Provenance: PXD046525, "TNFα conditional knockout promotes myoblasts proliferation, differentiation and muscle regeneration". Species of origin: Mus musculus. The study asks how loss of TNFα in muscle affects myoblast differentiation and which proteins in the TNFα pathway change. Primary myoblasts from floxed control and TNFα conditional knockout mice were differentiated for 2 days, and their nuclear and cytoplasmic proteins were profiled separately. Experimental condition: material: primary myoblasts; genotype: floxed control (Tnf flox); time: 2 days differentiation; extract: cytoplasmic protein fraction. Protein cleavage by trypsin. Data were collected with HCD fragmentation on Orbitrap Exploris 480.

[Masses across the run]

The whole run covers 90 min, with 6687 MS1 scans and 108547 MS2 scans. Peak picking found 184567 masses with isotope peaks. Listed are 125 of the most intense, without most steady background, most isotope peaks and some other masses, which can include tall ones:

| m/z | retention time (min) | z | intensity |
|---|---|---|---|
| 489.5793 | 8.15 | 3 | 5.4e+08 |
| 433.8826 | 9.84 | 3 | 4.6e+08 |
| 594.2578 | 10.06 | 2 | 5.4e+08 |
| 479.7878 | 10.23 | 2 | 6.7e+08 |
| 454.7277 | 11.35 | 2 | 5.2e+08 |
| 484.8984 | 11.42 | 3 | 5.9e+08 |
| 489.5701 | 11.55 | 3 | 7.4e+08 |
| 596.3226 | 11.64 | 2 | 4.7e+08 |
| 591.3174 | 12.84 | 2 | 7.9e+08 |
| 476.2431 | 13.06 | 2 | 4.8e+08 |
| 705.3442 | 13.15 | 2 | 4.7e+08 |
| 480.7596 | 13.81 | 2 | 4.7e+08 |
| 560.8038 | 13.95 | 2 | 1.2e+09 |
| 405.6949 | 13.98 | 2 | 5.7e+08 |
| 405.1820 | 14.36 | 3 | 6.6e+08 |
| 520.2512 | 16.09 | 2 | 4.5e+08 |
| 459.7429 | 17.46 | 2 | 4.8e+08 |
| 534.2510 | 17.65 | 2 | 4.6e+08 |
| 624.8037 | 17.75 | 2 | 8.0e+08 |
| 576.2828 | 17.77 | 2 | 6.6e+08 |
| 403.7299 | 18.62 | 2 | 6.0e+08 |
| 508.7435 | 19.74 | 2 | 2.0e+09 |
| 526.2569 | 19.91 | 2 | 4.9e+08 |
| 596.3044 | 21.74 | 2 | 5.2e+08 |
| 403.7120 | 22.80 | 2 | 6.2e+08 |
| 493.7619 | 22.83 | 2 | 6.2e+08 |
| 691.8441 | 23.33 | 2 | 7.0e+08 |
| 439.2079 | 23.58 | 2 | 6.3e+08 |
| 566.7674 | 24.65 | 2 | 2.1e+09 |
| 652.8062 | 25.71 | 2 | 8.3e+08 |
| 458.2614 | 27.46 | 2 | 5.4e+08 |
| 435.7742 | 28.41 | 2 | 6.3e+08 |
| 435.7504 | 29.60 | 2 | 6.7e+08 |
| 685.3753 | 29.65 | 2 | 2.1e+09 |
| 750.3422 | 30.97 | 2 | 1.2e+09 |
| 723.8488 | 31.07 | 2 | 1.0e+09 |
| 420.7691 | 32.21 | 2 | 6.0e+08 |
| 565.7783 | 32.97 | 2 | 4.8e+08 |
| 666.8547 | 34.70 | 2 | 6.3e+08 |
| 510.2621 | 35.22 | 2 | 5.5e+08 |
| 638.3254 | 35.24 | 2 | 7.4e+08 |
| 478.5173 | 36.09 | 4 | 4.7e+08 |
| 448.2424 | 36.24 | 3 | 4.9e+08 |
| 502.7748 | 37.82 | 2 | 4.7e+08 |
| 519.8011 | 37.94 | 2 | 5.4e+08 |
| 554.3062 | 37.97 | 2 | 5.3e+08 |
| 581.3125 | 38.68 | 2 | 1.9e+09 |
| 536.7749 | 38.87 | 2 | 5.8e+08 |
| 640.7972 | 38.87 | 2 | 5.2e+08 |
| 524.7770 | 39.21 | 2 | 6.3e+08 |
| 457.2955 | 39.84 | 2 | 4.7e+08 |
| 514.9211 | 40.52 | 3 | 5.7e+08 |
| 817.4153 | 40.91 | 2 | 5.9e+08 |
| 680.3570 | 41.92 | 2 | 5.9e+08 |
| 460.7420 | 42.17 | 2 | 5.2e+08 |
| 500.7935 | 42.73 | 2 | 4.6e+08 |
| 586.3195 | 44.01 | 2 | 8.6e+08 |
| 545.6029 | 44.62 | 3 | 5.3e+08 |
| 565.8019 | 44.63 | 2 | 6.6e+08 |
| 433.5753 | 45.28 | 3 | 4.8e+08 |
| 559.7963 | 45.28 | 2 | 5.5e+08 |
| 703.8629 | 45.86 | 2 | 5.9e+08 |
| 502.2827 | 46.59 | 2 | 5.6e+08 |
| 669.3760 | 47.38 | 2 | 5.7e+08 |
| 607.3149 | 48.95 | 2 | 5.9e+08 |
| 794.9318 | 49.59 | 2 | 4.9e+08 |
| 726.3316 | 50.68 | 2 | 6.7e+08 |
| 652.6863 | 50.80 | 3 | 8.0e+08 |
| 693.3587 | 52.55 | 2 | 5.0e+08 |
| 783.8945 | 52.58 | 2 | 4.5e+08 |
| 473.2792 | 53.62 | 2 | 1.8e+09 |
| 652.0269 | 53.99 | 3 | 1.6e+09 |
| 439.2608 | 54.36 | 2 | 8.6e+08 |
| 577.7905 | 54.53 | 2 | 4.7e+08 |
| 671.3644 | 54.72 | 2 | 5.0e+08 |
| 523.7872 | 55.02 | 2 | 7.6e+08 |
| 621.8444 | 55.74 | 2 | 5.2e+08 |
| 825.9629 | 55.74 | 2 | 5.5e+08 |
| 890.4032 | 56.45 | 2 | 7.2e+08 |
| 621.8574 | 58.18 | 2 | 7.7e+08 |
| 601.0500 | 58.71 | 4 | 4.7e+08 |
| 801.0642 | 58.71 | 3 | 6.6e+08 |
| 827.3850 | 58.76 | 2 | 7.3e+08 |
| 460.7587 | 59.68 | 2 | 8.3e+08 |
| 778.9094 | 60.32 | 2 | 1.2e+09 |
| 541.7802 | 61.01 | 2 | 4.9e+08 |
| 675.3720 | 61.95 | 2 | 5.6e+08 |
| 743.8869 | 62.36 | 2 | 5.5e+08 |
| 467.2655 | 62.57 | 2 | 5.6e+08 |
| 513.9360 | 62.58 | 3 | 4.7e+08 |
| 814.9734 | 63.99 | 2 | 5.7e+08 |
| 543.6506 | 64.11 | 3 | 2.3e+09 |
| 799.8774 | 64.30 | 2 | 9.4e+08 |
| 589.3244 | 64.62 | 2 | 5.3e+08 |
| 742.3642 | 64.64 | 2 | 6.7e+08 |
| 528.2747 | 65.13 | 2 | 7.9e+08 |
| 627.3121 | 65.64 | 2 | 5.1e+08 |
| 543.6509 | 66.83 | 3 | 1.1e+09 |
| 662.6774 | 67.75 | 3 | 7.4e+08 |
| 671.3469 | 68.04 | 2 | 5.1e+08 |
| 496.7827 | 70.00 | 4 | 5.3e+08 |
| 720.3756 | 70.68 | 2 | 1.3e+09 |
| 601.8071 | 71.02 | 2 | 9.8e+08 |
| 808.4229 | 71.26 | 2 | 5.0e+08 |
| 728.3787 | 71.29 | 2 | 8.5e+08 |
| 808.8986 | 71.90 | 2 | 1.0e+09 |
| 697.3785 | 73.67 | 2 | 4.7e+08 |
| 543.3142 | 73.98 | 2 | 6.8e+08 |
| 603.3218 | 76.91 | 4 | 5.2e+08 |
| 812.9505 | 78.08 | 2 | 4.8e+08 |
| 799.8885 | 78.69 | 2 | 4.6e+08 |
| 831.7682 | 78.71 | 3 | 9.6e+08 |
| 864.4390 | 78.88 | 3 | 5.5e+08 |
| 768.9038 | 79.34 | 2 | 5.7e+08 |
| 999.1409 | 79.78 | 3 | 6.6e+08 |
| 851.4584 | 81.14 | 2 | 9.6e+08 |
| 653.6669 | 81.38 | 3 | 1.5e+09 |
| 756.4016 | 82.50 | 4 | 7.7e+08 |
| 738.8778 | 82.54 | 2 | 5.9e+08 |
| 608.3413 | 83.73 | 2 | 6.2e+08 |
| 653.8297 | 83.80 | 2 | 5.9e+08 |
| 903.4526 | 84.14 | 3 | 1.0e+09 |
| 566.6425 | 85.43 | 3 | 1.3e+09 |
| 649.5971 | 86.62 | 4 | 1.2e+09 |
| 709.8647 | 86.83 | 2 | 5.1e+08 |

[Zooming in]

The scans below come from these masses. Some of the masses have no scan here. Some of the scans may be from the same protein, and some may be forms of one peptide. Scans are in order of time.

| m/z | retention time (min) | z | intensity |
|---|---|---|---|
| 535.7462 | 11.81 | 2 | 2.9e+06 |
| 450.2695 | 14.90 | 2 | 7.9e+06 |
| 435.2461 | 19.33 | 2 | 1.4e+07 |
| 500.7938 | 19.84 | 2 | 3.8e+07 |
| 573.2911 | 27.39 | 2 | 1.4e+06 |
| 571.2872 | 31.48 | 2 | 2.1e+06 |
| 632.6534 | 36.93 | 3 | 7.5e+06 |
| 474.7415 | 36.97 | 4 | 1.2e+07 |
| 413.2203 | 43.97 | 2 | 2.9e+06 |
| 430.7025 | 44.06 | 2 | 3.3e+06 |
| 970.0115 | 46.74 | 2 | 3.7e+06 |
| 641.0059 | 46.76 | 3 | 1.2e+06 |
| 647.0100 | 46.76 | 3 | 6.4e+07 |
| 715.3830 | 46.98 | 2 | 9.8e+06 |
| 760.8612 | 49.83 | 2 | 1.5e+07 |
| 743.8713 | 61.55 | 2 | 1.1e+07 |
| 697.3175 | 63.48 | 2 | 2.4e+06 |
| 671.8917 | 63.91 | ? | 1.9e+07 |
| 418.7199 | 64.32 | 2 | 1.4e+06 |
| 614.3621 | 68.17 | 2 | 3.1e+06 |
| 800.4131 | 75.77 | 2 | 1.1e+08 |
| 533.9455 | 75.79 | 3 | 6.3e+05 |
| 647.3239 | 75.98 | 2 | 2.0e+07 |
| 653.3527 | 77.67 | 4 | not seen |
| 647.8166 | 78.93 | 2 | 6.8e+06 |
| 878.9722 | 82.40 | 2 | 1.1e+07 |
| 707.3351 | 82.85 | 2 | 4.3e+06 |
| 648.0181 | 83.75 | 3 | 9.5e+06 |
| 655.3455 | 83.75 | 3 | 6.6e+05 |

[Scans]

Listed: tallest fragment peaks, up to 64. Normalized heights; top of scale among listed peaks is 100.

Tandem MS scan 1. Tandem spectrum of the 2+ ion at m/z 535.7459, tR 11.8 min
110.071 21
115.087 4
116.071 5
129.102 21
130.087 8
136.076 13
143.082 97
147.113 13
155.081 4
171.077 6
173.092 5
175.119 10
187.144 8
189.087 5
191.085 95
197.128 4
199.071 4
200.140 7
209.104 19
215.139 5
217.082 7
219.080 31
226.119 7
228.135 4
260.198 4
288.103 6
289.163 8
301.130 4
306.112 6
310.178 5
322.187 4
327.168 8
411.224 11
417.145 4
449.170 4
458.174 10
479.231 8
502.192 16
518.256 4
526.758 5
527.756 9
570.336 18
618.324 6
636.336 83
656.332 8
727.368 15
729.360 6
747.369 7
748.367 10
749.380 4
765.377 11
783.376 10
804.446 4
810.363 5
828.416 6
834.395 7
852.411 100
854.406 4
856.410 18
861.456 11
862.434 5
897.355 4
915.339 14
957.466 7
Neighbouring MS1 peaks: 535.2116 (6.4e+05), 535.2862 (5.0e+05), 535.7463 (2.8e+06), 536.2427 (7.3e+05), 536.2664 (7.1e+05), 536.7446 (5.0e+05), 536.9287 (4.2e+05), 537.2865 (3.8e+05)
Rank 1: SMSEPQTYK
Assignment confidence: 99%
Other candidates: n/a
Protein: Sodium/potassium-transporting ATPase subunit beta-3 (Atp1b3, P97370)
Fragment ions:
y1-H2O	129.102
y1-NH3	130.087
imm(Y)	136.076
y1	147.113
int SE-CO	189.087
a2	191.085
int SE-H2O	199.071
int SE	217.082
b2	219.080
int PQ	226.119
b3-H2O	288.103
b3	306.112
y2	310.178
int PQT	327.168
y3	411.224
b4-H2O	417.145
y5-H2O	618.324
y5	636.336
y6-H2O	747.369
y6	765.377
y7-H2O	834.395
y7	852.411

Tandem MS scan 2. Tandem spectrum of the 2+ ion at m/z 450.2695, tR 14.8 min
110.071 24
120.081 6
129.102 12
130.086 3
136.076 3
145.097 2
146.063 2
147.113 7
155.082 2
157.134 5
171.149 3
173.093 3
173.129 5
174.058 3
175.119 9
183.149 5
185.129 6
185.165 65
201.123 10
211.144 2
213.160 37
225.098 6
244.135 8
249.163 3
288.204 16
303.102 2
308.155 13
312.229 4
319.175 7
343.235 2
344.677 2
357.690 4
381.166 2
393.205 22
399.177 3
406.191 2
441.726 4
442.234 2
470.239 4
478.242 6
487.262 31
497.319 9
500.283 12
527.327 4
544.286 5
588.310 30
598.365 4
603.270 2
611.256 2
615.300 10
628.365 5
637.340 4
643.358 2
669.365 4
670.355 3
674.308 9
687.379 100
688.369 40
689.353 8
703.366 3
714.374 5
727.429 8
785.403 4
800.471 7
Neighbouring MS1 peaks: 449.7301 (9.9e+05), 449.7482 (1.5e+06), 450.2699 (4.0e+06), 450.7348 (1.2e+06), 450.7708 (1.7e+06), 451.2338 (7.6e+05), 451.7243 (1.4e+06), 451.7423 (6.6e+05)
Rank 1: VIVTPSQR
Assignment confidence: 98%
Other candidates: n/a
Protein: Phosphoenolpyruvate carboxykinase [GTP], mitochondrial (Pck2, Q8BH04)
Fragment ions:
int VT-CO	173.129
y1	175.119
a2	185.165
int VT	201.123
b2	213.160
y4^2	244.135
b3	312.229
y4-NH3	470.239
y4	487.262
y5	588.310
y6-H2O	669.365
y6-NH3	670.355
y6	687.379

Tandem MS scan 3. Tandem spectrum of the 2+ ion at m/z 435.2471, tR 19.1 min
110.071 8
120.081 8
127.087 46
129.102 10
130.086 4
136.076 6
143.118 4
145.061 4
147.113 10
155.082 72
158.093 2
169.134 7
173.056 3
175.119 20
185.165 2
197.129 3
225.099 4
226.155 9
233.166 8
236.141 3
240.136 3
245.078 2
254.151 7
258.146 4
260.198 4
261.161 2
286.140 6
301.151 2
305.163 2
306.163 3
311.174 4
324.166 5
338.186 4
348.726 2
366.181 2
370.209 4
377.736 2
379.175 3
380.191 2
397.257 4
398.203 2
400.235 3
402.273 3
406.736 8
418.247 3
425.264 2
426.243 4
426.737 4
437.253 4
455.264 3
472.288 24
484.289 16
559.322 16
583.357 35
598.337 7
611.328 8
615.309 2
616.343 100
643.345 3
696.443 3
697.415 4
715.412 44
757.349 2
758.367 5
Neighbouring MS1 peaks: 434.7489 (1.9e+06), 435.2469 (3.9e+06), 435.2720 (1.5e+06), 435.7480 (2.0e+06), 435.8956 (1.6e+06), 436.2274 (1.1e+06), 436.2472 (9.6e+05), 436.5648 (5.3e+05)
Rank 1: GPVGSPLSR
Assignment confidence: 99%
Other candidates: n/a
Protein: Phosphoenolpyruvate carboxykinase [GTP], mitochondrial (Pck2, Q8BH04)
Fragment ions:
a2	127.087
int GS	145.061
b2	155.082
y1-NH3	158.093
int PV-CO	169.134
y1	175.119
int PV	197.129
a3	226.155
b3-H2O	236.141
b3	254.151
b4	311.174
a5	370.209
b5-H2O	380.191
b5	398.203
y8^2	406.736
p-H2O^2	426.243
p-NH3^2	426.737
y4-NH3	455.264
y4	472.288
y5	559.322
y6-H2O	598.337
y6	616.343
y7	715.412

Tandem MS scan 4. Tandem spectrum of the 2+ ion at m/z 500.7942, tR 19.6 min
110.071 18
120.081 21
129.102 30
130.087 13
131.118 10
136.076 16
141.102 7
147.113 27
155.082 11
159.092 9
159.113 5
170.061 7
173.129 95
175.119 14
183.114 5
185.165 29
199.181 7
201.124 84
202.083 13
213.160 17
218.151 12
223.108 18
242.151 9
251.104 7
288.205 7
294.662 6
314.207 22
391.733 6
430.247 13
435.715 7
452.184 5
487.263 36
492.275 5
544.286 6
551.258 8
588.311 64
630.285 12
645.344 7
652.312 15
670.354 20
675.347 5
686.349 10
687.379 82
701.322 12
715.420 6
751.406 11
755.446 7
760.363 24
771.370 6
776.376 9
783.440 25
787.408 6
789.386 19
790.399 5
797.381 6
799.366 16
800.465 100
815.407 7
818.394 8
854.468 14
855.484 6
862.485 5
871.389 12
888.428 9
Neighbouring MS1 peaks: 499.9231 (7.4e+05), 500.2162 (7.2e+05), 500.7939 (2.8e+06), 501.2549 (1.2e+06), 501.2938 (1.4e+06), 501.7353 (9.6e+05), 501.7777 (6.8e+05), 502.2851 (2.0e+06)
Compared with scan 2, the neutral mass is about 101.05 Da heavier. The peaks in common include scan 2's y1, y4, y5 and y6. Shifted by that mass, divided by the ion's charge: that scan's b2 to 314.207 (b3 here), y4^2 to 294.662 (y5^2 here).
Rank 1: TVIVTPSQR
Assignment confidence: 99%
Other candidates: n/a
Protein: Phosphoenolpyruvate carboxykinase [GTP], mitochondrial (Pck2, Q8BH04)
Fragment ions:
a2	173.129
y1	175.119
b2-H2O	183.114
int VI-CO	185.165
b2	201.124
int VI	213.160
y5^2	294.662
b3	314.207
y7-H2O^2	391.733
y4	487.263
y5	588.311
y6-NH3	670.354
y6	687.379
y7-NH3	783.440
y7	800.465

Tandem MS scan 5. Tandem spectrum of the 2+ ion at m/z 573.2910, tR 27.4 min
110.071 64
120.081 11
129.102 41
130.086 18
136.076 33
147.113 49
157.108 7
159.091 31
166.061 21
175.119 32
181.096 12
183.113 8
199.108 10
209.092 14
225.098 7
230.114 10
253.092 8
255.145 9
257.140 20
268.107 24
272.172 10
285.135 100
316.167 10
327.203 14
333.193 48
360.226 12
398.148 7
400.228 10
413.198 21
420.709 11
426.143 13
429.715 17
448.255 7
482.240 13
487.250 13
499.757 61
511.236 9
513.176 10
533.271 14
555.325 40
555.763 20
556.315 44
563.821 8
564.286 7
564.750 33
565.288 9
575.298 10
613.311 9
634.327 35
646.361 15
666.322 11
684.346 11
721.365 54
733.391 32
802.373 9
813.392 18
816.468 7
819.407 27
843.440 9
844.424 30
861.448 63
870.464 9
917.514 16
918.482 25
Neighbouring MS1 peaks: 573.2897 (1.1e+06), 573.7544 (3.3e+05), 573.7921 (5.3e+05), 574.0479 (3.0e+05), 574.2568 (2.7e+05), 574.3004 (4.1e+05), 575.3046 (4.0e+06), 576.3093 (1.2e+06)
Rank 1: FHQSLAEWK
Assignment confidence: 99%
Other candidates: n/a
Protein: Sodium/potassium-transporting ATPase subunit beta-3 (Atp1b3, P97370)
Fragment ions:
imm(H)	110.071
imm(F)	120.081
y1-H2O	129.102
y1-NH3	130.086
y1	147.113
imm(W)	159.091
a2	257.140
b2	285.135
y2-NH3	316.167
y2	333.193
b3	413.198
y8^2	499.757
y4	533.271
p-H2O^2	564.286
b5	613.311
y5	646.361
b6	684.346
y6	733.391
b7	813.392
y7-H2O	843.440
y7-NH3	844.424
y7	861.448

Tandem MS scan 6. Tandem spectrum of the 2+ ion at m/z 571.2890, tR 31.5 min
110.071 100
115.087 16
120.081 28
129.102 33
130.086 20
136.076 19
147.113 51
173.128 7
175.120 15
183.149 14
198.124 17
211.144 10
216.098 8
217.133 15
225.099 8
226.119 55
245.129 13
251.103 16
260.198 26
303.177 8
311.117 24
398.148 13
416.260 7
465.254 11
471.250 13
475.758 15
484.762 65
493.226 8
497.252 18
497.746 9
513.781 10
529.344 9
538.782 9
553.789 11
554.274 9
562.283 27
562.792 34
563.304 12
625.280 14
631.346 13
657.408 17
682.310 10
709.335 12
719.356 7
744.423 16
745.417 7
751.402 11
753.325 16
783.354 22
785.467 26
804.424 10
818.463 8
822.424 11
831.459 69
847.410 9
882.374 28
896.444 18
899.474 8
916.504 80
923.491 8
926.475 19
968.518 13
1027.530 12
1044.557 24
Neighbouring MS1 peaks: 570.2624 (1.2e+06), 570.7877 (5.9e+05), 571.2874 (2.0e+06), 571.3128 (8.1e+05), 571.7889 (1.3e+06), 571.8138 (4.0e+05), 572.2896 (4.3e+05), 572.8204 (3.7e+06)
Rank 1: [Acetyl]-MHSLNQEIK
Assignment confidence: 99%
Other candidates: n/a
Protein: Dual specificity protein phosphatase 19 (Dusp19, Q99N12)
Fragment ions:
imm(H)	110.071
y1-H2O	129.102
y1-NH3	130.086
y1	147.113
int HS	225.099
y2	260.198
b2	311.117
b3	398.148
y8-H2O^2	475.758
y8^2	484.762
b4-H2O	493.226
p-H2O^2	562.283
b5	625.280
y5	631.346
y6	744.423
b6	753.325
y7	831.459
b7	882.374
y8	968.518

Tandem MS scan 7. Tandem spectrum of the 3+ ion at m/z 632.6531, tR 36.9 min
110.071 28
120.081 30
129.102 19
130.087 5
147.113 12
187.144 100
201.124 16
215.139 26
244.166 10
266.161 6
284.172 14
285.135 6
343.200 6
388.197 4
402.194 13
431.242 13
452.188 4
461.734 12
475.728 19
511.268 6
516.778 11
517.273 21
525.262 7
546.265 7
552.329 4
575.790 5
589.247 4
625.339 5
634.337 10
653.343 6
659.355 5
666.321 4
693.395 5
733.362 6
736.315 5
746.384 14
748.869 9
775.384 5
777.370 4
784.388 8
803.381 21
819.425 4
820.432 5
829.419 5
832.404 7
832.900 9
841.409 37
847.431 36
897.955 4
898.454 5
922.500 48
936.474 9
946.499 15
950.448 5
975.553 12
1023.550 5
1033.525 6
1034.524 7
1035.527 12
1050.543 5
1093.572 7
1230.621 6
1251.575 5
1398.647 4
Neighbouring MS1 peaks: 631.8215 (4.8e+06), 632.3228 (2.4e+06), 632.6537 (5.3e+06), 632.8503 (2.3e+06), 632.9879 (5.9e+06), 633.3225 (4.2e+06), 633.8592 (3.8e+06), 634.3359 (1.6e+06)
Rank 1: TLNAHEHFVTSLDFHK
Assignment confidence: 99%
Other candidates: n/a
Protein: Platelet-activating factor acetylhydrolase IB subunit beta (Pafah1b1, P63005)
Fragment ions:
imm(H)	110.071
imm(F)	120.081
y1-H2O	129.102
y1-NH3	130.087
y1	147.113
a2	187.144
int VT	201.124
b2	215.139
y2-H2O	266.161
y2	284.172
int HF	285.135
b7^2	402.194
y3	431.242
int NAHE	452.188
b8^2	475.728
b9^2	525.262
y4	546.265
b10^2	575.790
y5	659.355
b6	666.321
b13^2	733.362
y6	746.384
y12^2	748.869
y13-H2O^2	775.384
y13^2	784.388
b7	803.381
y7-H2O	829.419
y14-H2O^2	832.404
y14-NH3^2	832.900
y14^2	841.409
y7	847.431
y15^2	897.955
y15^2 M+1	898.454
y8	946.499
b8	950.448
y9	1093.572
y10	1230.621

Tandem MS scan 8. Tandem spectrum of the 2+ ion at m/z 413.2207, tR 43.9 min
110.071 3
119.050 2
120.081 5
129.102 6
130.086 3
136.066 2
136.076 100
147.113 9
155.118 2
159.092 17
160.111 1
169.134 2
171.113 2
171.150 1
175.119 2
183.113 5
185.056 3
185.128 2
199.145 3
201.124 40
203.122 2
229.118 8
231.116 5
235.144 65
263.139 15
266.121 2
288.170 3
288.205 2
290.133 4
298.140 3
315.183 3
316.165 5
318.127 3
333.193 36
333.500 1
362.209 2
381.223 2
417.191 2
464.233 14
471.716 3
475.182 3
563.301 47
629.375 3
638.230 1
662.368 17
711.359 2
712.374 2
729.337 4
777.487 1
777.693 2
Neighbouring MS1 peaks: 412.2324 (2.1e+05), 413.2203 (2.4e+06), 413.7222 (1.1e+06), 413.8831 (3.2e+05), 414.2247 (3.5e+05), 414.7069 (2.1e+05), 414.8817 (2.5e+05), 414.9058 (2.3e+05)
Rank 1: YVVASMR
Assignment confidence: 85%
Other candidates: something else (confidence 15%)
Protein: Phosphoenolpyruvate carboxykinase [GTP], mitochondrial (Pck2, Q8BH04) (or a close relative)
Fragment ions:
imm(Y)	136.076
int VA	171.113
int VV-CO	171.150
y1	175.119
int VV	199.145
a2	235.144
b2	263.139
b3	362.209
y4	464.233
y5	563.301
y6	662.368

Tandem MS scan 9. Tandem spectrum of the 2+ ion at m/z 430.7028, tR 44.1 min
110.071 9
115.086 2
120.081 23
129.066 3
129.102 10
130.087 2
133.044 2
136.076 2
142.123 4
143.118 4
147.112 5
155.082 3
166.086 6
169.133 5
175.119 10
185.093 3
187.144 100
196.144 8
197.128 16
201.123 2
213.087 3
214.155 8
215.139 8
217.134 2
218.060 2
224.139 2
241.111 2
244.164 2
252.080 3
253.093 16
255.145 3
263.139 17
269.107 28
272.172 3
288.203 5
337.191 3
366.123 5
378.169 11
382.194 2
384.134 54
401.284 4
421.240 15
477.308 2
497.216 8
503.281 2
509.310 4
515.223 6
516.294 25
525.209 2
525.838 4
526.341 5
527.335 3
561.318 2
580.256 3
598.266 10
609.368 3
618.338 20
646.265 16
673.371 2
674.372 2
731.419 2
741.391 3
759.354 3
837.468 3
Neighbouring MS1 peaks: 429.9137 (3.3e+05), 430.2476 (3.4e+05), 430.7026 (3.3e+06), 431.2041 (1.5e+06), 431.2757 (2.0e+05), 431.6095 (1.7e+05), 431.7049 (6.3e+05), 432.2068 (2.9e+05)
Rank 1: TIMHDPF
Assignment confidence: 99%
Other candidates: n/a
Protein: Phosphoenolpyruvate carboxykinase [GTP], mitochondrial (Pck2, Q8BH04)
Fragment ions:
imm(H)	110.071
imm(F)	120.081
y1	166.086
int DP-CO	185.093
a2	187.144
b2-H2O	197.128
int DP	213.087
b2	215.139
int MH-CO	241.111
int HD	253.093
y2	263.139
int MH	269.107
y3	378.169
int IMH	382.194
int MHD	384.134
y4-H2O	497.216
y4	515.223
b5-H2O	580.256
b5	598.266
y5	646.265
y6	759.354

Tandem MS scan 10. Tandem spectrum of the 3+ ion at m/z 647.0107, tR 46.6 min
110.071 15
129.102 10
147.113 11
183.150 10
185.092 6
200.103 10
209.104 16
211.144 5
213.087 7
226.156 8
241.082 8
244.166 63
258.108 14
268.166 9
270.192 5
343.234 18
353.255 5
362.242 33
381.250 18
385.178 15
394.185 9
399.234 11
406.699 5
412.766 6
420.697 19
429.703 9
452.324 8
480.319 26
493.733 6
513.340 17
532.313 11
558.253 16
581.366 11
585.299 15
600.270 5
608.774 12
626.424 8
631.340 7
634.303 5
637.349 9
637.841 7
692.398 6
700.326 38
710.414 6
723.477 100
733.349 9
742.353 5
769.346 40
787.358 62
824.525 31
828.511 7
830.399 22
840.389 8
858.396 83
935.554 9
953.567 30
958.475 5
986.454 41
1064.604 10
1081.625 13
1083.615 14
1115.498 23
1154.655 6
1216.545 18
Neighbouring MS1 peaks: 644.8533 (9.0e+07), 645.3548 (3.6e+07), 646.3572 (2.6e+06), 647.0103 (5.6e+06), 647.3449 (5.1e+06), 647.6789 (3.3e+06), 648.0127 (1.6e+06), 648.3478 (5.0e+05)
Rank 1: RLEGEDSAQETPIGLVPK
Assignment confidence: 99%
Other candidates: n/a
Protein: Phosphoenolpyruvate carboxykinase [GTP], mitochondrial (Pck2, Q8BH04)
Fragment ions:
y1-H2O	129.102
y1	147.113
int PI-CO	183.150
int AQ	200.103
int PI	211.144
y2-H2O	226.156
y2	244.166
int QE	258.108
int PIG	268.166
b2	270.192
y3	343.234
y7^2	362.242
int PIGL	381.250
b7-H2O^2	385.178
b7^2	394.185
b3	399.234
y8^2	412.766
b8-H2O^2	420.697
b8^2	429.703
int PIGLV	480.319
b9^2	493.733
y5	513.340
y10-H2O^2	532.313
b10^2	558.253
b5	585.299
b11^2	608.774
y6	626.424
b6	700.326
y7	723.477
b14-H2O^2	733.349
b14^2	742.353
b7-H2O	769.346
b7	787.358
y8	824.525
a8	830.399
b8-H2O	840.389
b8	858.396
y9-H2O	935.554
y9	953.567
b9	986.454
y10-NH3	1064.604
y10	1081.625
b10	1115.498
b11	1216.545

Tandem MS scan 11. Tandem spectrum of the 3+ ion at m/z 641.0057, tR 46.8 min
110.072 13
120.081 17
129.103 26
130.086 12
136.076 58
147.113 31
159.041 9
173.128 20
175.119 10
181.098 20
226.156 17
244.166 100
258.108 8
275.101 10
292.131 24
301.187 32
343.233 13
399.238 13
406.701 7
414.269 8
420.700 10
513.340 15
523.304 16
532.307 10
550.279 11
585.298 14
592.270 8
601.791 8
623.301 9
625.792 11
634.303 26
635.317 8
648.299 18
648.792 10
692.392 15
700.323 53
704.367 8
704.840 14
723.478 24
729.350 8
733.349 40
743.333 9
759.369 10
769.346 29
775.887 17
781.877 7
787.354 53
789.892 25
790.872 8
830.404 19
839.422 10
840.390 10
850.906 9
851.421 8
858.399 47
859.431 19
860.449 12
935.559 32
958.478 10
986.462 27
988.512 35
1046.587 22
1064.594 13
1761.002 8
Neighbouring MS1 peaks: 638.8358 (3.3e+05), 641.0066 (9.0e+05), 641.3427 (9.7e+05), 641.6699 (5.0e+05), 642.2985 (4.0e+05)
Compared with scan 10, the neutral mass is about 18.02 Da lighter. Shared peaks include that scan's b7, b8, b9, y1, y2, y3, y5 and y7. Shifted by that mass, divided by the ion's charge: that scan's b14^2 to 733.349, y9 to 935.559.
Rank 1: RLEGEDSAQET[Dehydrated]PIGLVPK
Assignment confidence: 70%
Other candidates: RLEGEDSAQE[Dehydrated]TPIGLVPK (confidence 20%)
Same sequence; the site is what is uncertain.
Protein: Phosphoenolpyruvate carboxykinase [GTP], mitochondrial (Pck2, Q8BH04)
Fragment ions for the first candidate:
y1-H2O	129.103
y1-NH3	130.086
y1	147.113
int T[Dehydrated]P	181.098
y2-H2O	226.156
y2	244.166
int QE	258.108
y3	343.233
b3	399.238
b8-H2O^2	420.700
y5	513.340
y10-H2O^2	523.304
y10^2	532.307
b5	585.298
b12^2	648.299
b6	700.323
b13^2	704.840
y7	723.478
b14^2	733.349
b7-H2O	769.346
b7	787.354
b15^2	789.892
a8	830.404
b16^2	839.422
b8-H2O	840.390
b8	858.399
y9	935.559
b9	986.462
y10-NH3	1046.587

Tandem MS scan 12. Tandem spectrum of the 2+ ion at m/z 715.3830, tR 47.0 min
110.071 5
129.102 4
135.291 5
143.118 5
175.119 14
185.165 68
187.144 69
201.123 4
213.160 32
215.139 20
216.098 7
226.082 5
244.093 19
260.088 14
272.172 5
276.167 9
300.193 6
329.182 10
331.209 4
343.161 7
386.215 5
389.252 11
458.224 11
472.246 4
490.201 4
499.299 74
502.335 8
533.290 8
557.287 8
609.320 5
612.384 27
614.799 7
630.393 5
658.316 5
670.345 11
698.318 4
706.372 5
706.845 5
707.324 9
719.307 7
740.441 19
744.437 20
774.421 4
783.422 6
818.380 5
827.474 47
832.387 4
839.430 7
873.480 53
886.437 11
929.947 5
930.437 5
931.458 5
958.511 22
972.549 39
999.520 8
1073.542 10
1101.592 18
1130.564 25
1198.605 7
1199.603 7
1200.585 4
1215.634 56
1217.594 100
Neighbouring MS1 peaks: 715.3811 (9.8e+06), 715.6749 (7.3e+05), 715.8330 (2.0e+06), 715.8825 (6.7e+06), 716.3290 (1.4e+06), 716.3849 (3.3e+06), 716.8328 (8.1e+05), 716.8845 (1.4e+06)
Rank 1: VLSGDMSQLPAGVR
Assignment confidence: 90%
Other candidates: n/a
Protein: Phosphoenolpyruvate carboxykinase [GTP], mitochondrial (Pck2, Q8BH04)
Fragment ions:
y1	175.119
a2	185.165
int LS	201.123
b2	213.160
int SQ	216.098
int SGD	260.088
b3	300.193
int SQL	329.182
y3	331.209
b5	472.246
y5	499.299
y6	612.384
p-H2O^2	706.372
y7	740.441
b8	818.380
y8	827.474
b9	931.458
y9	958.511
y10	1073.542
y11	1130.564
y12	1217.594

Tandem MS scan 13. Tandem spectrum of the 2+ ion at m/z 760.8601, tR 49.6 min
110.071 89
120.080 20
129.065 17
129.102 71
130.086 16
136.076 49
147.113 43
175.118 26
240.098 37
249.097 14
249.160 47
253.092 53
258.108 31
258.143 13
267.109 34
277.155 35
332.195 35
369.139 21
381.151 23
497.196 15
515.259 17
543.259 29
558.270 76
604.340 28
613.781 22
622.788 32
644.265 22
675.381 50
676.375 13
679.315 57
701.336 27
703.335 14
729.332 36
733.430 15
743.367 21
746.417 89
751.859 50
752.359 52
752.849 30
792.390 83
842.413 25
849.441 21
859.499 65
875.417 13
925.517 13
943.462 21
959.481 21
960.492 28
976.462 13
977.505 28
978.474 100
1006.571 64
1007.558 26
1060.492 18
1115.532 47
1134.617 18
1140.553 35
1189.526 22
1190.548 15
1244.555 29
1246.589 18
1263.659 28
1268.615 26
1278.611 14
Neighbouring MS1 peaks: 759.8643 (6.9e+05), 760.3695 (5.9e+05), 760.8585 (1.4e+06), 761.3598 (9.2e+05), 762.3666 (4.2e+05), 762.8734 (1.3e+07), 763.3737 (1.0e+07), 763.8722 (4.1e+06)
Rank 1: YLEHWLSMEGQK
Assignment confidence: 90%
Other candidates: n/a
Protein: Phosphoenolpyruvate carboxykinase [GTP], mitochondrial (Pck2, Q8BH04)
Fragment ions:
imm(H)	110.071
y1-H2O	129.102
y1-NH3	130.086
imm(Y)	136.076
y1	147.113
int EH-H2O	249.097
a2	249.160
y2-NH3	258.143
int EH	267.109
b2	277.155
y3	332.195
a4	515.259
b4	543.259
y9^2	558.270
y10-H2O^2	613.781
y10^2	622.788
y6	679.315
a5	701.336
b5	729.332
p-H2O^2	751.859
p-NH3^2	752.359
y7	792.390
b6	842.413
y8	978.474
b8	1060.492
y9	1115.532
b9	1189.526
y10	1244.555

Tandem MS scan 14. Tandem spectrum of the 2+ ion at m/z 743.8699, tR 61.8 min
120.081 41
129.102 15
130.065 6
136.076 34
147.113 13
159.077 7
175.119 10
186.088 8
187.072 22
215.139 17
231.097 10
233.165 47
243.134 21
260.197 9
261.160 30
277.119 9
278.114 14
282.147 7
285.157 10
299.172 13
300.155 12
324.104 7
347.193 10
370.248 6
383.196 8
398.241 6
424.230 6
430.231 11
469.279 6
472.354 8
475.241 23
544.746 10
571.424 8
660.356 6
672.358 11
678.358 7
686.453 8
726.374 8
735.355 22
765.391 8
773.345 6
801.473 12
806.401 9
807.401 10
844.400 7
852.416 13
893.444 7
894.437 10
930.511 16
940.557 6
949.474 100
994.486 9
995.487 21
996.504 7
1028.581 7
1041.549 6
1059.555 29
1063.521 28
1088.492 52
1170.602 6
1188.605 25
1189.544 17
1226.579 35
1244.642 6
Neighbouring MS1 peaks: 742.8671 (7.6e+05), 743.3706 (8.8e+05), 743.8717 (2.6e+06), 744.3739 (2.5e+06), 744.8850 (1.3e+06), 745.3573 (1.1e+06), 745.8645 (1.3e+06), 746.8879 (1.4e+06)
Rank 1: FIYNPSSGEFLGR
Assignment confidence: 99%
Other candidates: n/a
Protein: Sodium/potassium-transporting ATPase subunit beta-3 (Atp1b3, P97370)
Fragment ions:
imm(F)	120.081
imm(Y)	136.076
int GE-CO	159.077
y1	175.119
int GE	187.072
a2	233.165
b2	261.160
int EF	277.119
int YN	278.114
y7^2	383.196
y9^2	475.241
y6	678.358
p-NH3^2	735.355
y7	765.391
y8	852.416
y9	949.474
y10	1063.521
y11	1226.579

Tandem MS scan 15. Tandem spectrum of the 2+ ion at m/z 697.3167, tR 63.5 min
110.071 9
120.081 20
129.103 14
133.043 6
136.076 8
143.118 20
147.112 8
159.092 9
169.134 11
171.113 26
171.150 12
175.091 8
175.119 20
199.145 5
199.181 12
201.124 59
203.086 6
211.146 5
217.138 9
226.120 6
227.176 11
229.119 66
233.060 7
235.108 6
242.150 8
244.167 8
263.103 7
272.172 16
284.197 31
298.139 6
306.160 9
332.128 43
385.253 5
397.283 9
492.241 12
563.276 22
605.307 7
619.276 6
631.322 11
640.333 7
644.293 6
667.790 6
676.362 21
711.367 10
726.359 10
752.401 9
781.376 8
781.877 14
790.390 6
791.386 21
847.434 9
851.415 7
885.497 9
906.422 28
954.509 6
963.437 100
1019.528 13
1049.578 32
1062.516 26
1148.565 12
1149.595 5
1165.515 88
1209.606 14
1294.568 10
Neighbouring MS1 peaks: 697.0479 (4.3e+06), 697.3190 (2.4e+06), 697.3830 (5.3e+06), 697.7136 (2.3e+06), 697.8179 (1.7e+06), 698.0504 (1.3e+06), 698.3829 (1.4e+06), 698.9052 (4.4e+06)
Rank 1: VECVGDDIAWMR
Assignment confidence: 99%
Other candidates: n/a
Protein: Phosphoenolpyruvate carboxykinase [GTP], mitochondrial (Pck2, Q8BH04)
Fragment ions:
imm(W)	159.092
int CV-CO	175.091
y1	175.119
a2	201.124
int CV	203.086
b2	229.119
int EC	233.060
y2	306.160
b3	332.128
y3	492.241
y4	563.276
y5	676.362
y6	791.386
y7	906.422
y8	963.437
y9	1062.516
y10	1165.515
y11	1294.568

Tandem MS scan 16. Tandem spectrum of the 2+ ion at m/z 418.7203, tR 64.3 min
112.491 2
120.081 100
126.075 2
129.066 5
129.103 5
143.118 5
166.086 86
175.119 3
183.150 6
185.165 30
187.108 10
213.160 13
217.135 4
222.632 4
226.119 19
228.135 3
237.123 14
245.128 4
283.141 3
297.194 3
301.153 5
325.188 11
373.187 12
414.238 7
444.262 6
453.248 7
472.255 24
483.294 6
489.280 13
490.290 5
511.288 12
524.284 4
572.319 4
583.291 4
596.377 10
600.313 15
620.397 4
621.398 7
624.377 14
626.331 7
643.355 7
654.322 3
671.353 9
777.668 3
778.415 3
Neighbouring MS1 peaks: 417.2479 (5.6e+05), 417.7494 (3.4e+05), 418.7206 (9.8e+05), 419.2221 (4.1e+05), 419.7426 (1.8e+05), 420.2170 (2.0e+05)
Rank 1: FPQVQAF
Assignment confidence: 95%
Other candidates: n/a
Protein: Selenoprotein F (Selenof, Q9ERR7)
Fragment ions:
imm(F)	120.081
y1	166.086
a2	217.135
int PQ	226.119
int QV	228.135
y2	237.123
b2	245.128
int PQV	325.188
b3	373.187
a4	444.262
int PQVQ	453.248
b4	472.255
int PQVQA	524.284
a5	572.319
b5-NH3	583.291
b5	600.313
a6	643.355
b6-NH3	654.322
b6	671.353

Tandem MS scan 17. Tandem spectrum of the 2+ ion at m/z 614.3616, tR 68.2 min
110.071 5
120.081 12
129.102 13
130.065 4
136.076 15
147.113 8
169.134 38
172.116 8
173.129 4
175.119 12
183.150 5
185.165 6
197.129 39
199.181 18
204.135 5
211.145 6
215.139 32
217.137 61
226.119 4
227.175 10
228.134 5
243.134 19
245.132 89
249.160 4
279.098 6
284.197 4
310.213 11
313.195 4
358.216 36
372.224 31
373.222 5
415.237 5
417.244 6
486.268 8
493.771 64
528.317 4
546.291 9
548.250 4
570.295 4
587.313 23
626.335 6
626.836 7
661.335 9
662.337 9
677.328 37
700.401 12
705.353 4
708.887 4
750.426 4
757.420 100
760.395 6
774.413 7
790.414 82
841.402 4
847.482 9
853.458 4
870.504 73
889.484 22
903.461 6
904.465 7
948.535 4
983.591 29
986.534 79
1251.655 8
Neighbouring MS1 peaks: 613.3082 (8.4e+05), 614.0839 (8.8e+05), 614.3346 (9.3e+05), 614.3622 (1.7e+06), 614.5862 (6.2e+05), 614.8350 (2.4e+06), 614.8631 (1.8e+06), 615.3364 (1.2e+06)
Rank 1: MLILGITNPAGK
Assignment confidence: 99%
Other candidates: n/a
Protein: Phosphoenolpyruvate carboxykinase [GTP], mitochondrial (Pck2, Q8BH04)
Fragment ions:
y1-H2O	129.102
y1	147.113
int IT-H2O	197.129
int LI-CO	199.181
y2	204.135
int IT	215.139
a2	217.137
int PAG	226.119
int LI	227.175
b2	245.132
int ILG	284.197
b3	358.216
y4	372.224
y5	486.268
b5	528.317
y6-NH3	570.295
y6	587.313
y7	700.401
y8	757.420
y9	870.504
y10	983.591

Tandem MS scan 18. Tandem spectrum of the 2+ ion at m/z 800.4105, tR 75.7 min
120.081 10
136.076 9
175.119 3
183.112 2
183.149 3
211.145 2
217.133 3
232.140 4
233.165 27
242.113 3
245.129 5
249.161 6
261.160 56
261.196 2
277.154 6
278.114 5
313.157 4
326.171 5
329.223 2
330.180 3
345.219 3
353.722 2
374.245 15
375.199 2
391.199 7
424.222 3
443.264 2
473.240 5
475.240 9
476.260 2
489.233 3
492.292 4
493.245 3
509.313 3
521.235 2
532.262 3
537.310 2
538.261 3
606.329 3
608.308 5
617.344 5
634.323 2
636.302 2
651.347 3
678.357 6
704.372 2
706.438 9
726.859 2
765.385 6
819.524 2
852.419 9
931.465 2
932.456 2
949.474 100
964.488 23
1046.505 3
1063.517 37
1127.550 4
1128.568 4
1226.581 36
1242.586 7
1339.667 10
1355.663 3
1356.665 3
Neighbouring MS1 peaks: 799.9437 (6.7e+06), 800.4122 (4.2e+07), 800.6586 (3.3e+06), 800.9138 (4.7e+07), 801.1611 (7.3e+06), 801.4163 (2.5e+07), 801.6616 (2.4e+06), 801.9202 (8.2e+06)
Relative to scan 14, this peptide measures about 113.08 Da heavier. Recurring here: that scan's y1, y6, y7, y8, y9, y9^2, y10 and y11. Shifted by that mass: that scan's b2 to 374.245 (b3 here).
Rank 1: LFIYNPSSGEFLGR
Assignment confidence: 99%
Other candidates: n/a
Protein: Sodium/potassium-transporting ATPase subunit beta-3 (Atp1b3, P97370)
Fragment ions:
imm(F)	120.081
imm(Y)	136.076
y1	175.119
y2	232.140
a2	233.165
int IY-CO	249.161
b2	261.160
int IY	277.154
int YN	278.114
b3	374.245
int IYN	391.199
int FIY	424.222
y9^2	475.240
y4	492.292
a4	509.313
y10^2	532.262
b4	537.310
b5-NH3	634.323
b5	651.347
y6	678.357
y7	765.385
y8	852.419
y9-H2O	931.465
y9-NH3	932.456
y9	949.474
y10	1063.517
y11	1226.581
y12	1339.667

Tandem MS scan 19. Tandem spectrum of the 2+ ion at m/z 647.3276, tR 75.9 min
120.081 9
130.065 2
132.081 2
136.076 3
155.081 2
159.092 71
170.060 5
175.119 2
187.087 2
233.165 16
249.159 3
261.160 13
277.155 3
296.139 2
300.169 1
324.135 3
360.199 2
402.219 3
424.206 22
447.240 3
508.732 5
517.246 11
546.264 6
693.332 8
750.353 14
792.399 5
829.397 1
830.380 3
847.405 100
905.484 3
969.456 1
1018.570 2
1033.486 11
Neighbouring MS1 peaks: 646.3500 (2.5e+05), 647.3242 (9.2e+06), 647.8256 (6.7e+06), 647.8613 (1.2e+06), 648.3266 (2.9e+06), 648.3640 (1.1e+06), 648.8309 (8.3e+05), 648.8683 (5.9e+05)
Rank 1: FLWPGFGENAR
Assignment confidence: 90%
Other candidates: n/a
Protein: Phosphoenolpyruvate carboxykinase [GTP], mitochondrial (Pck2, Q8BH04)
Fragment ions:
imm(F)	120.081
int PG	155.081
imm(W)	159.092
y1	175.119
a2	233.165
b2	261.160
int LW	300.169
y3	360.199
y8^2	424.206
b3	447.240
y9-NH3^2	508.732
y9^2	517.246
y5	546.264
y6	693.332
y7	750.353
y8-H2O	829.397
y8-NH3	830.380
y8	847.405
y9	1033.486

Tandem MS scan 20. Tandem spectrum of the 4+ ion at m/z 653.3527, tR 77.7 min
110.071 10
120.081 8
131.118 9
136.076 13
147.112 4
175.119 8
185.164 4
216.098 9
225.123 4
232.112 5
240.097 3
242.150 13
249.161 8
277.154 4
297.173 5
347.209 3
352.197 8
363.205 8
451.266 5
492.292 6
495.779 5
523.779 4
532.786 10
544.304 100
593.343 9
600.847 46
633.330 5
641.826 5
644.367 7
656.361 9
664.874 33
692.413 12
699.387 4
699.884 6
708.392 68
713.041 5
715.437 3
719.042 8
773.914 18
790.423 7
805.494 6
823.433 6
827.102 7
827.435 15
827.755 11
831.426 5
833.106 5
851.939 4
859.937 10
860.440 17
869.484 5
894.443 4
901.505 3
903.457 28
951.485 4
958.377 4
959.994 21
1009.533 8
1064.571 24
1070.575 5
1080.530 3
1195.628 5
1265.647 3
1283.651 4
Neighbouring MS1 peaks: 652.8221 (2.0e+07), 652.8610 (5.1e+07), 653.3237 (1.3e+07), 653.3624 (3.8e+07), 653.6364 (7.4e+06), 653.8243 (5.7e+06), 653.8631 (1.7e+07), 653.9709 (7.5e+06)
Rank 1: IQTLHVLSGDMSQLPAGVRDFVAR
Assignment confidence: 99%
Other candidates: n/a
Protein: Phosphoenolpyruvate carboxykinase [GTP], mitochondrial (Pck2, Q8BH04)
Fragment ions:
imm(H)	110.071
imm(F)	120.081
y1	175.119
int SQ	216.098
b2-NH3	225.123
b2	242.150
b5^2	297.173
int TLH	352.197
y10^3	363.205
int TLHV	451.266
y4	492.292
y9^2	495.779
b10-H2O^2	523.779
b10^2	532.786
y10^2	544.304
b5	593.343
y11^2	600.847
b12^2	641.826
y12-NH3^2	656.361
y12^2	664.874
b6	692.413
y13-H2O^2	699.387
y13-NH3^2	699.884
y13^2	708.392
y20^3	719.042
y14^2	773.914
y22^3	790.423
b7	805.494
y15^2	831.426
y23^3	833.106
y16^2	859.937
y16^2 M+1	860.440
y17-H2O^2	894.443
y8-H2O	901.505
y17^2	903.457
y18-NH3^2	951.485
y18^2	959.994
y19^2	1009.533
b10	1064.571
y10-NH3	1070.575
b11	1195.628

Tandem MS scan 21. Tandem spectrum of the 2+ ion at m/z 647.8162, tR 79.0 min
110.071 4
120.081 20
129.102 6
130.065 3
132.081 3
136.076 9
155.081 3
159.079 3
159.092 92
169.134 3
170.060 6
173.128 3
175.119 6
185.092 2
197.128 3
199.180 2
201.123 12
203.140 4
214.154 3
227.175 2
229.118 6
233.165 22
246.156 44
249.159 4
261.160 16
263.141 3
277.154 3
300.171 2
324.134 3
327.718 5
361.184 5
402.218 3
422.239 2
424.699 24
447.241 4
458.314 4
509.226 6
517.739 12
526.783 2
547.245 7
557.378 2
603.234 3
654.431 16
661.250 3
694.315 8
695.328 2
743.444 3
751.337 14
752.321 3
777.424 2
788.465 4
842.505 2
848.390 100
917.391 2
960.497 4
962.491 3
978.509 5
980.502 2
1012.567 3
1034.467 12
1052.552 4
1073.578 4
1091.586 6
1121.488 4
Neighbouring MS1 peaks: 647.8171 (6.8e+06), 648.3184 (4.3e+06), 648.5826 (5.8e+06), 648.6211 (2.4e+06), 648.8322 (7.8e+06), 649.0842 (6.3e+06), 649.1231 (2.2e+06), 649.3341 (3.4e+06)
Relative to scan 19, the neutral mass is about 0.98 Da heavier. Recurring here: scan 19's b2, b3 and y1. Moved by the same mass: scan 19's y3 to 361.184, y5 to 547.245, y6 to 694.315, y7 to 751.337, y8 to 848.390.
Rank 1: FLWPGFGEN[Deamidated]AR
Assignment confidence: 99%
Other candidates: n/a
Protein: Phosphoenolpyruvate carboxykinase [GTP], mitochondrial (Pck2, Q8BH04)
Fragment ions:
imm(F)	120.081
int PG	155.081
imm(W)	159.092
y1	175.119
a2	233.165
y2	246.156
b2	261.160
int LW	300.171
y3	361.184
y8^2	424.699
b3	447.241
y9-NH3^2	509.226
y9^2	517.739
y5	547.245
y6	694.315
y7	751.337
y8	848.390
y9	1034.467

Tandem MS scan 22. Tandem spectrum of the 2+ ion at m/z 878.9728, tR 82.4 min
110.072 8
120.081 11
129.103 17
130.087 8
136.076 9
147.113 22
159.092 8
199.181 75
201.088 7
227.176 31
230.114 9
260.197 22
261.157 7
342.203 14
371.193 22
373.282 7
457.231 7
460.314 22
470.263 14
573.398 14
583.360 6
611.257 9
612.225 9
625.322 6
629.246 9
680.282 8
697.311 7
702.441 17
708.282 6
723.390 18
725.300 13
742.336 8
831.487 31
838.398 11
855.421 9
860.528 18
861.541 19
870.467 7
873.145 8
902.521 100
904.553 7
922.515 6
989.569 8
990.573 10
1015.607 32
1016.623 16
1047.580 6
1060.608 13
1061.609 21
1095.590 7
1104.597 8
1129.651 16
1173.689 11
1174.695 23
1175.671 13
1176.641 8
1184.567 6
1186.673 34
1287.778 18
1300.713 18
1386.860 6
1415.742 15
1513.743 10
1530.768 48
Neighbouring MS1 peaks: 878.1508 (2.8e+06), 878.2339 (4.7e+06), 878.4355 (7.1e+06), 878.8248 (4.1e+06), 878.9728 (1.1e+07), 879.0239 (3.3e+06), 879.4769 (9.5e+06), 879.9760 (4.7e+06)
Rank 1: LLDDNGNIAEELSILK
Assignment confidence: 99%
Other candidates: n/a
Protein: Selenoprotein F (Selenof, Q9ERR7)
Fragment ions:
y1-H2O	129.103
y1-NH3	130.087
y1	147.113
a2	199.181
int AE	201.088
b2	227.176
y2	260.197
b3	342.203
y3	373.282
b4	457.231
y4	460.314
y5	573.398
y6	702.441
b7	742.336
y7	831.487
b8-NH3	838.398
b8	855.421
p-NH3^2	870.467
y8	902.521
y9	1015.607
y10	1129.651
y11	1186.673
y12	1300.713
y13	1415.742
y14-NH3	1513.743
y14	1530.768

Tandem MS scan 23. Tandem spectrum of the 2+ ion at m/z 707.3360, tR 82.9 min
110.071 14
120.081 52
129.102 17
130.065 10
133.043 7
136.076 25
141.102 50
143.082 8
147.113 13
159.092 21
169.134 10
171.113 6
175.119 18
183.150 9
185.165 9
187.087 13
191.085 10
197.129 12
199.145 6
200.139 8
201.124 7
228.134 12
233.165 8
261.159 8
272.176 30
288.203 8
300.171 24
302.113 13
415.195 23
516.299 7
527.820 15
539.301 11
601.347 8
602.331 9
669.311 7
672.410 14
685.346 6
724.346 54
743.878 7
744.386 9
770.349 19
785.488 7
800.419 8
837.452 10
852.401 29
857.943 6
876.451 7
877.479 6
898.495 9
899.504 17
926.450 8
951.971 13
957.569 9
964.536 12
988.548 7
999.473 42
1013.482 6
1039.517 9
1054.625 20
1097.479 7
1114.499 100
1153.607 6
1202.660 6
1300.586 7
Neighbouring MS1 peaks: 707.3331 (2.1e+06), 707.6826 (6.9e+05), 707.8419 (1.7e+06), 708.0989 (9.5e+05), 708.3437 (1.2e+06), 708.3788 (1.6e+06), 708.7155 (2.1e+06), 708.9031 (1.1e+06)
Rank 1: LWDFQGFECIR
Assignment confidence: 99%
Other candidates: n/a
Protein: Platelet-activating factor acetylhydrolase IB subunit beta (Pafah1b1, P63005)
Fragment ions:
imm(F)	120.081
imm(W)	159.092
y1	175.119
a2	272.176
y2	288.203
b2	300.171
int WD	302.113
b3	415.195
y6	724.346
y7	852.401
y8	999.473
y9-NH3	1097.479
y9	1114.499
y10	1300.586

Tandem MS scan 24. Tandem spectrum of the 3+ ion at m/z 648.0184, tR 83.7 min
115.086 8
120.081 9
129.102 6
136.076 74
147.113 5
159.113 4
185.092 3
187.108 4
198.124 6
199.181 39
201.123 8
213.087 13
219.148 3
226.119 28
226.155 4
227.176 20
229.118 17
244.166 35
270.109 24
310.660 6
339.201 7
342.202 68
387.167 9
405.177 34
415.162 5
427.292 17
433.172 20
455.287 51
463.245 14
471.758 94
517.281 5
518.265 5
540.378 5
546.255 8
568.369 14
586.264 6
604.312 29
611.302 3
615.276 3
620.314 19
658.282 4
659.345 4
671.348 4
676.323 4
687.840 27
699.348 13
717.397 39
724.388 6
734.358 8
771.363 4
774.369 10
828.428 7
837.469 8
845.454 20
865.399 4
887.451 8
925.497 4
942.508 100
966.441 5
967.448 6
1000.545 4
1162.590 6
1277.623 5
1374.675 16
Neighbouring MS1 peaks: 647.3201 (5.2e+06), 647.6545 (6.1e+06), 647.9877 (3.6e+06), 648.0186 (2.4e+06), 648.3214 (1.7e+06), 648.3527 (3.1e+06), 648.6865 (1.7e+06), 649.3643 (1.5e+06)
Rank 1: IIDLIPDGYPQISC[Carbamidomethyl]LPK
Assignment confidence: 99%
Other candidates: n/a
Protein: Sodium/potassium-transporting ATPase subunit beta-3 (Atp1b3, P97370)
Fragment ions:
y1-H2O	129.102
imm(Y)	136.076
y1	147.113
int PD-CO	185.092
int PQ-CO	198.124
a2	199.181
int IS	201.123
int PD	213.087
int PQ	226.119
y2-H2O	226.155
b2	227.176
int ID	229.118
y2	244.166
int PDG	270.109
int PQI	339.201
b3	342.202
a4	427.292
int PDGY	433.172
b4	455.287
y8-NH3^2	463.245
y8^2	471.758
y4	517.281
a5	540.378
b5	568.369
int PQISC[Carbamidomethyl]	586.264
y5	604.312
int PDGYPQ	658.282
y12^2	687.840
int PQISC[Carbamidomethyl]L	699.348
y6	717.397
y7-NH3	828.428
b8	837.469
y7	845.454
y8	942.508
y10	1162.590
y11	1277.623
y12	1374.675
Further peaks fit a co-eluting peptide: VSPDMAIFITMNPGYAGR [z=3] - b2 187.108, y6 620.314, y7 734.358, y8 865.399, y9 966.441

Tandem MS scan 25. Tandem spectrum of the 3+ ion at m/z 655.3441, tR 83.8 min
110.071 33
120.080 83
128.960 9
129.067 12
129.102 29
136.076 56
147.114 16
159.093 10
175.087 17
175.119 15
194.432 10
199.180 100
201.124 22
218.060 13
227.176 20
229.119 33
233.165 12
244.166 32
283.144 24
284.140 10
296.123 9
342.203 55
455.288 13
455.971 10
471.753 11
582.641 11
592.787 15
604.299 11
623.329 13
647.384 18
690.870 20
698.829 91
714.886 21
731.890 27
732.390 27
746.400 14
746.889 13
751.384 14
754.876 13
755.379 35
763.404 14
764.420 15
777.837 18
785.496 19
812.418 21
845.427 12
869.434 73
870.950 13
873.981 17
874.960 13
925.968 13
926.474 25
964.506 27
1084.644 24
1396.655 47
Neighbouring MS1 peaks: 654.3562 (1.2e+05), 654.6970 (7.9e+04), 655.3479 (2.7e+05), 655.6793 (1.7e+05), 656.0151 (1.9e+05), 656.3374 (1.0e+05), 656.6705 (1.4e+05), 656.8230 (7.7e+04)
Against scan 24, the neutral mass is about 21.98 Da heavier. Recurring here: that scan's b2, b3, b4, y1, y2 and y8^2. Shifted by that mass, divided by the ion's charge: scan 24's y12 to 1396.655, y12^2 to 698.829.
Rank 1: IIDLIPDGYPQISC[Carbamidomethyl]LPK, carrying a sodium ion in place of a proton (+21.982 Da) at an undetermined site
Assignment confidence: 90%
Other candidates: n/a
Protein: Sodium/potassium-transporting ATPase subunit beta-3 (Atp1b3, P97370)
Fragment ions:
y1-H2O	129.102
imm(Y)	136.076
y1	147.114
a2	199.180
int IS	201.124
b2	227.176
int ID	229.119
y2	244.166
b3	342.203
b4	455.288
y8^2	471.753
y12^2	698.829
y13^2	755.379
y15^2	869.434
y16^2	925.968
y16^2 M+1	926.474
y12	1396.655

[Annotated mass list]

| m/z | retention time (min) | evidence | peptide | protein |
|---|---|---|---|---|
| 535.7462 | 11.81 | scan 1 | SMSEPQTYK | Atp1b3 |
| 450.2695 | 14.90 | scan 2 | VIVTPSQR | Pck2 |
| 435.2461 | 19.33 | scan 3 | GPVGSPLSR | Pck2 |
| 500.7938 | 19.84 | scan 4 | TVIVTPSQR | Pck2 |
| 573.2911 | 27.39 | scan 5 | FHQSLAEWK | Atp1b3 |
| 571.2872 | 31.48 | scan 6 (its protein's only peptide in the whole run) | [Acetyl]-MHSLNQEIK | Dusp19 (rests on one peptide) |
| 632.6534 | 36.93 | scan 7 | TLNAHEHFVTSLDFHK | Pafah1b1 |
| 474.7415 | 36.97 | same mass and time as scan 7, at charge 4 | TLNAHEHFVTSLDFHK | Pafah1b1 |
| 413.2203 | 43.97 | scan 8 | YVVASMR | Pck2 (or a close relative) |
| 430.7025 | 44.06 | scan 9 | TIMHDPF | Pck2 |
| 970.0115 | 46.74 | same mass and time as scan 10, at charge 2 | RLEGEDSAQETPIGLVPK | Pck2 |
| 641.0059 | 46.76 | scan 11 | RLEGEDSAQET[Dehydrated]PIGLVPK (site uncertain) | Pck2 |
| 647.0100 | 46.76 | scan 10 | RLEGEDSAQETPIGLVPK | Pck2 |
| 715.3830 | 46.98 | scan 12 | VLSGDMSQLPAGVR | Pck2 |
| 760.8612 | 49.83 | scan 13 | YLEHWLSMEGQK | Pck2 |
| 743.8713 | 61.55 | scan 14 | FIYNPSSGEFLGR | Atp1b3 |
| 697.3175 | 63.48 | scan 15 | VECVGDDIAWMR | Pck2 |
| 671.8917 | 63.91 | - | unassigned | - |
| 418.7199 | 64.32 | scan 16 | FPQVQAF | Selenof |
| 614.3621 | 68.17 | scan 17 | MLILGITNPAGK | Pck2 |
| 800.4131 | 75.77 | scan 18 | LFIYNPSSGEFLGR | Atp1b3 |
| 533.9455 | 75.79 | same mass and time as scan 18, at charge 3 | LFIYNPSSGEFLGR | Atp1b3 |
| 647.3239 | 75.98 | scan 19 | FLWPGFGENAR | Pck2 |
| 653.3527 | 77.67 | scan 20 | IQTLHVLSGDMSQLPAGVRDFVAR | Pck2 |
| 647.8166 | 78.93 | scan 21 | FLWPGFGEN[Deamidated]AR | Pck2 |
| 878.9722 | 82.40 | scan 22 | LLDDNGNIAEELSILK | Selenof |
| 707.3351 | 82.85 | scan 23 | LWDFQGFECIR | Pafah1b1 |
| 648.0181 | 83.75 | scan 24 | IIDLIPDGYPQISC[Carbamidomethyl]LPK | Atp1b3 |
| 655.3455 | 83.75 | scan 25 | IIDLIPDGYPQISC[Carbamidomethyl]LPK, carrying a sodium ion in place of a proton (+21.982 Da) at an undetermined site | Atp1b3 |

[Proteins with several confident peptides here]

- Scans 1, 5, 14, 18, 24 and 25: 5 peptides of Sodium/potassium-transporting ATPase subunit beta-3 (Atp1b3, P97370). These scans cover residues 9-31, 96-104 and 178-194 of its 278 residues.
- Scans 2, 3, 4, 8, 9, 10, 11, 12, 13, 15, 17, 19, 20 and 21: 12 peptides of Phosphoenolpyruvate carboxykinase [GTP], mitochondrial (Pck2, Q8BH04). These scans cover residues 27-50, 109-117, 165-173, 183-189, 283-294, 323-334, 492-498, 511-522, 543-553 and 561-578 of its 640 residues. 1 of the peptides could also come from a close relative.
- Scans 7 and 23: 2 peptides of Platelet-activating factor acetylhydrolase IB subunit beta (Pafah1b1, P63005). These scans cover residues 176-186 and 375-390 of its 410 residues.
- Scans 16 and 22: 2 peptides of Selenoprotein F (Selenof, Q9ERR7). These scans cover residues 98-104 and 130-145 of its 162 residues.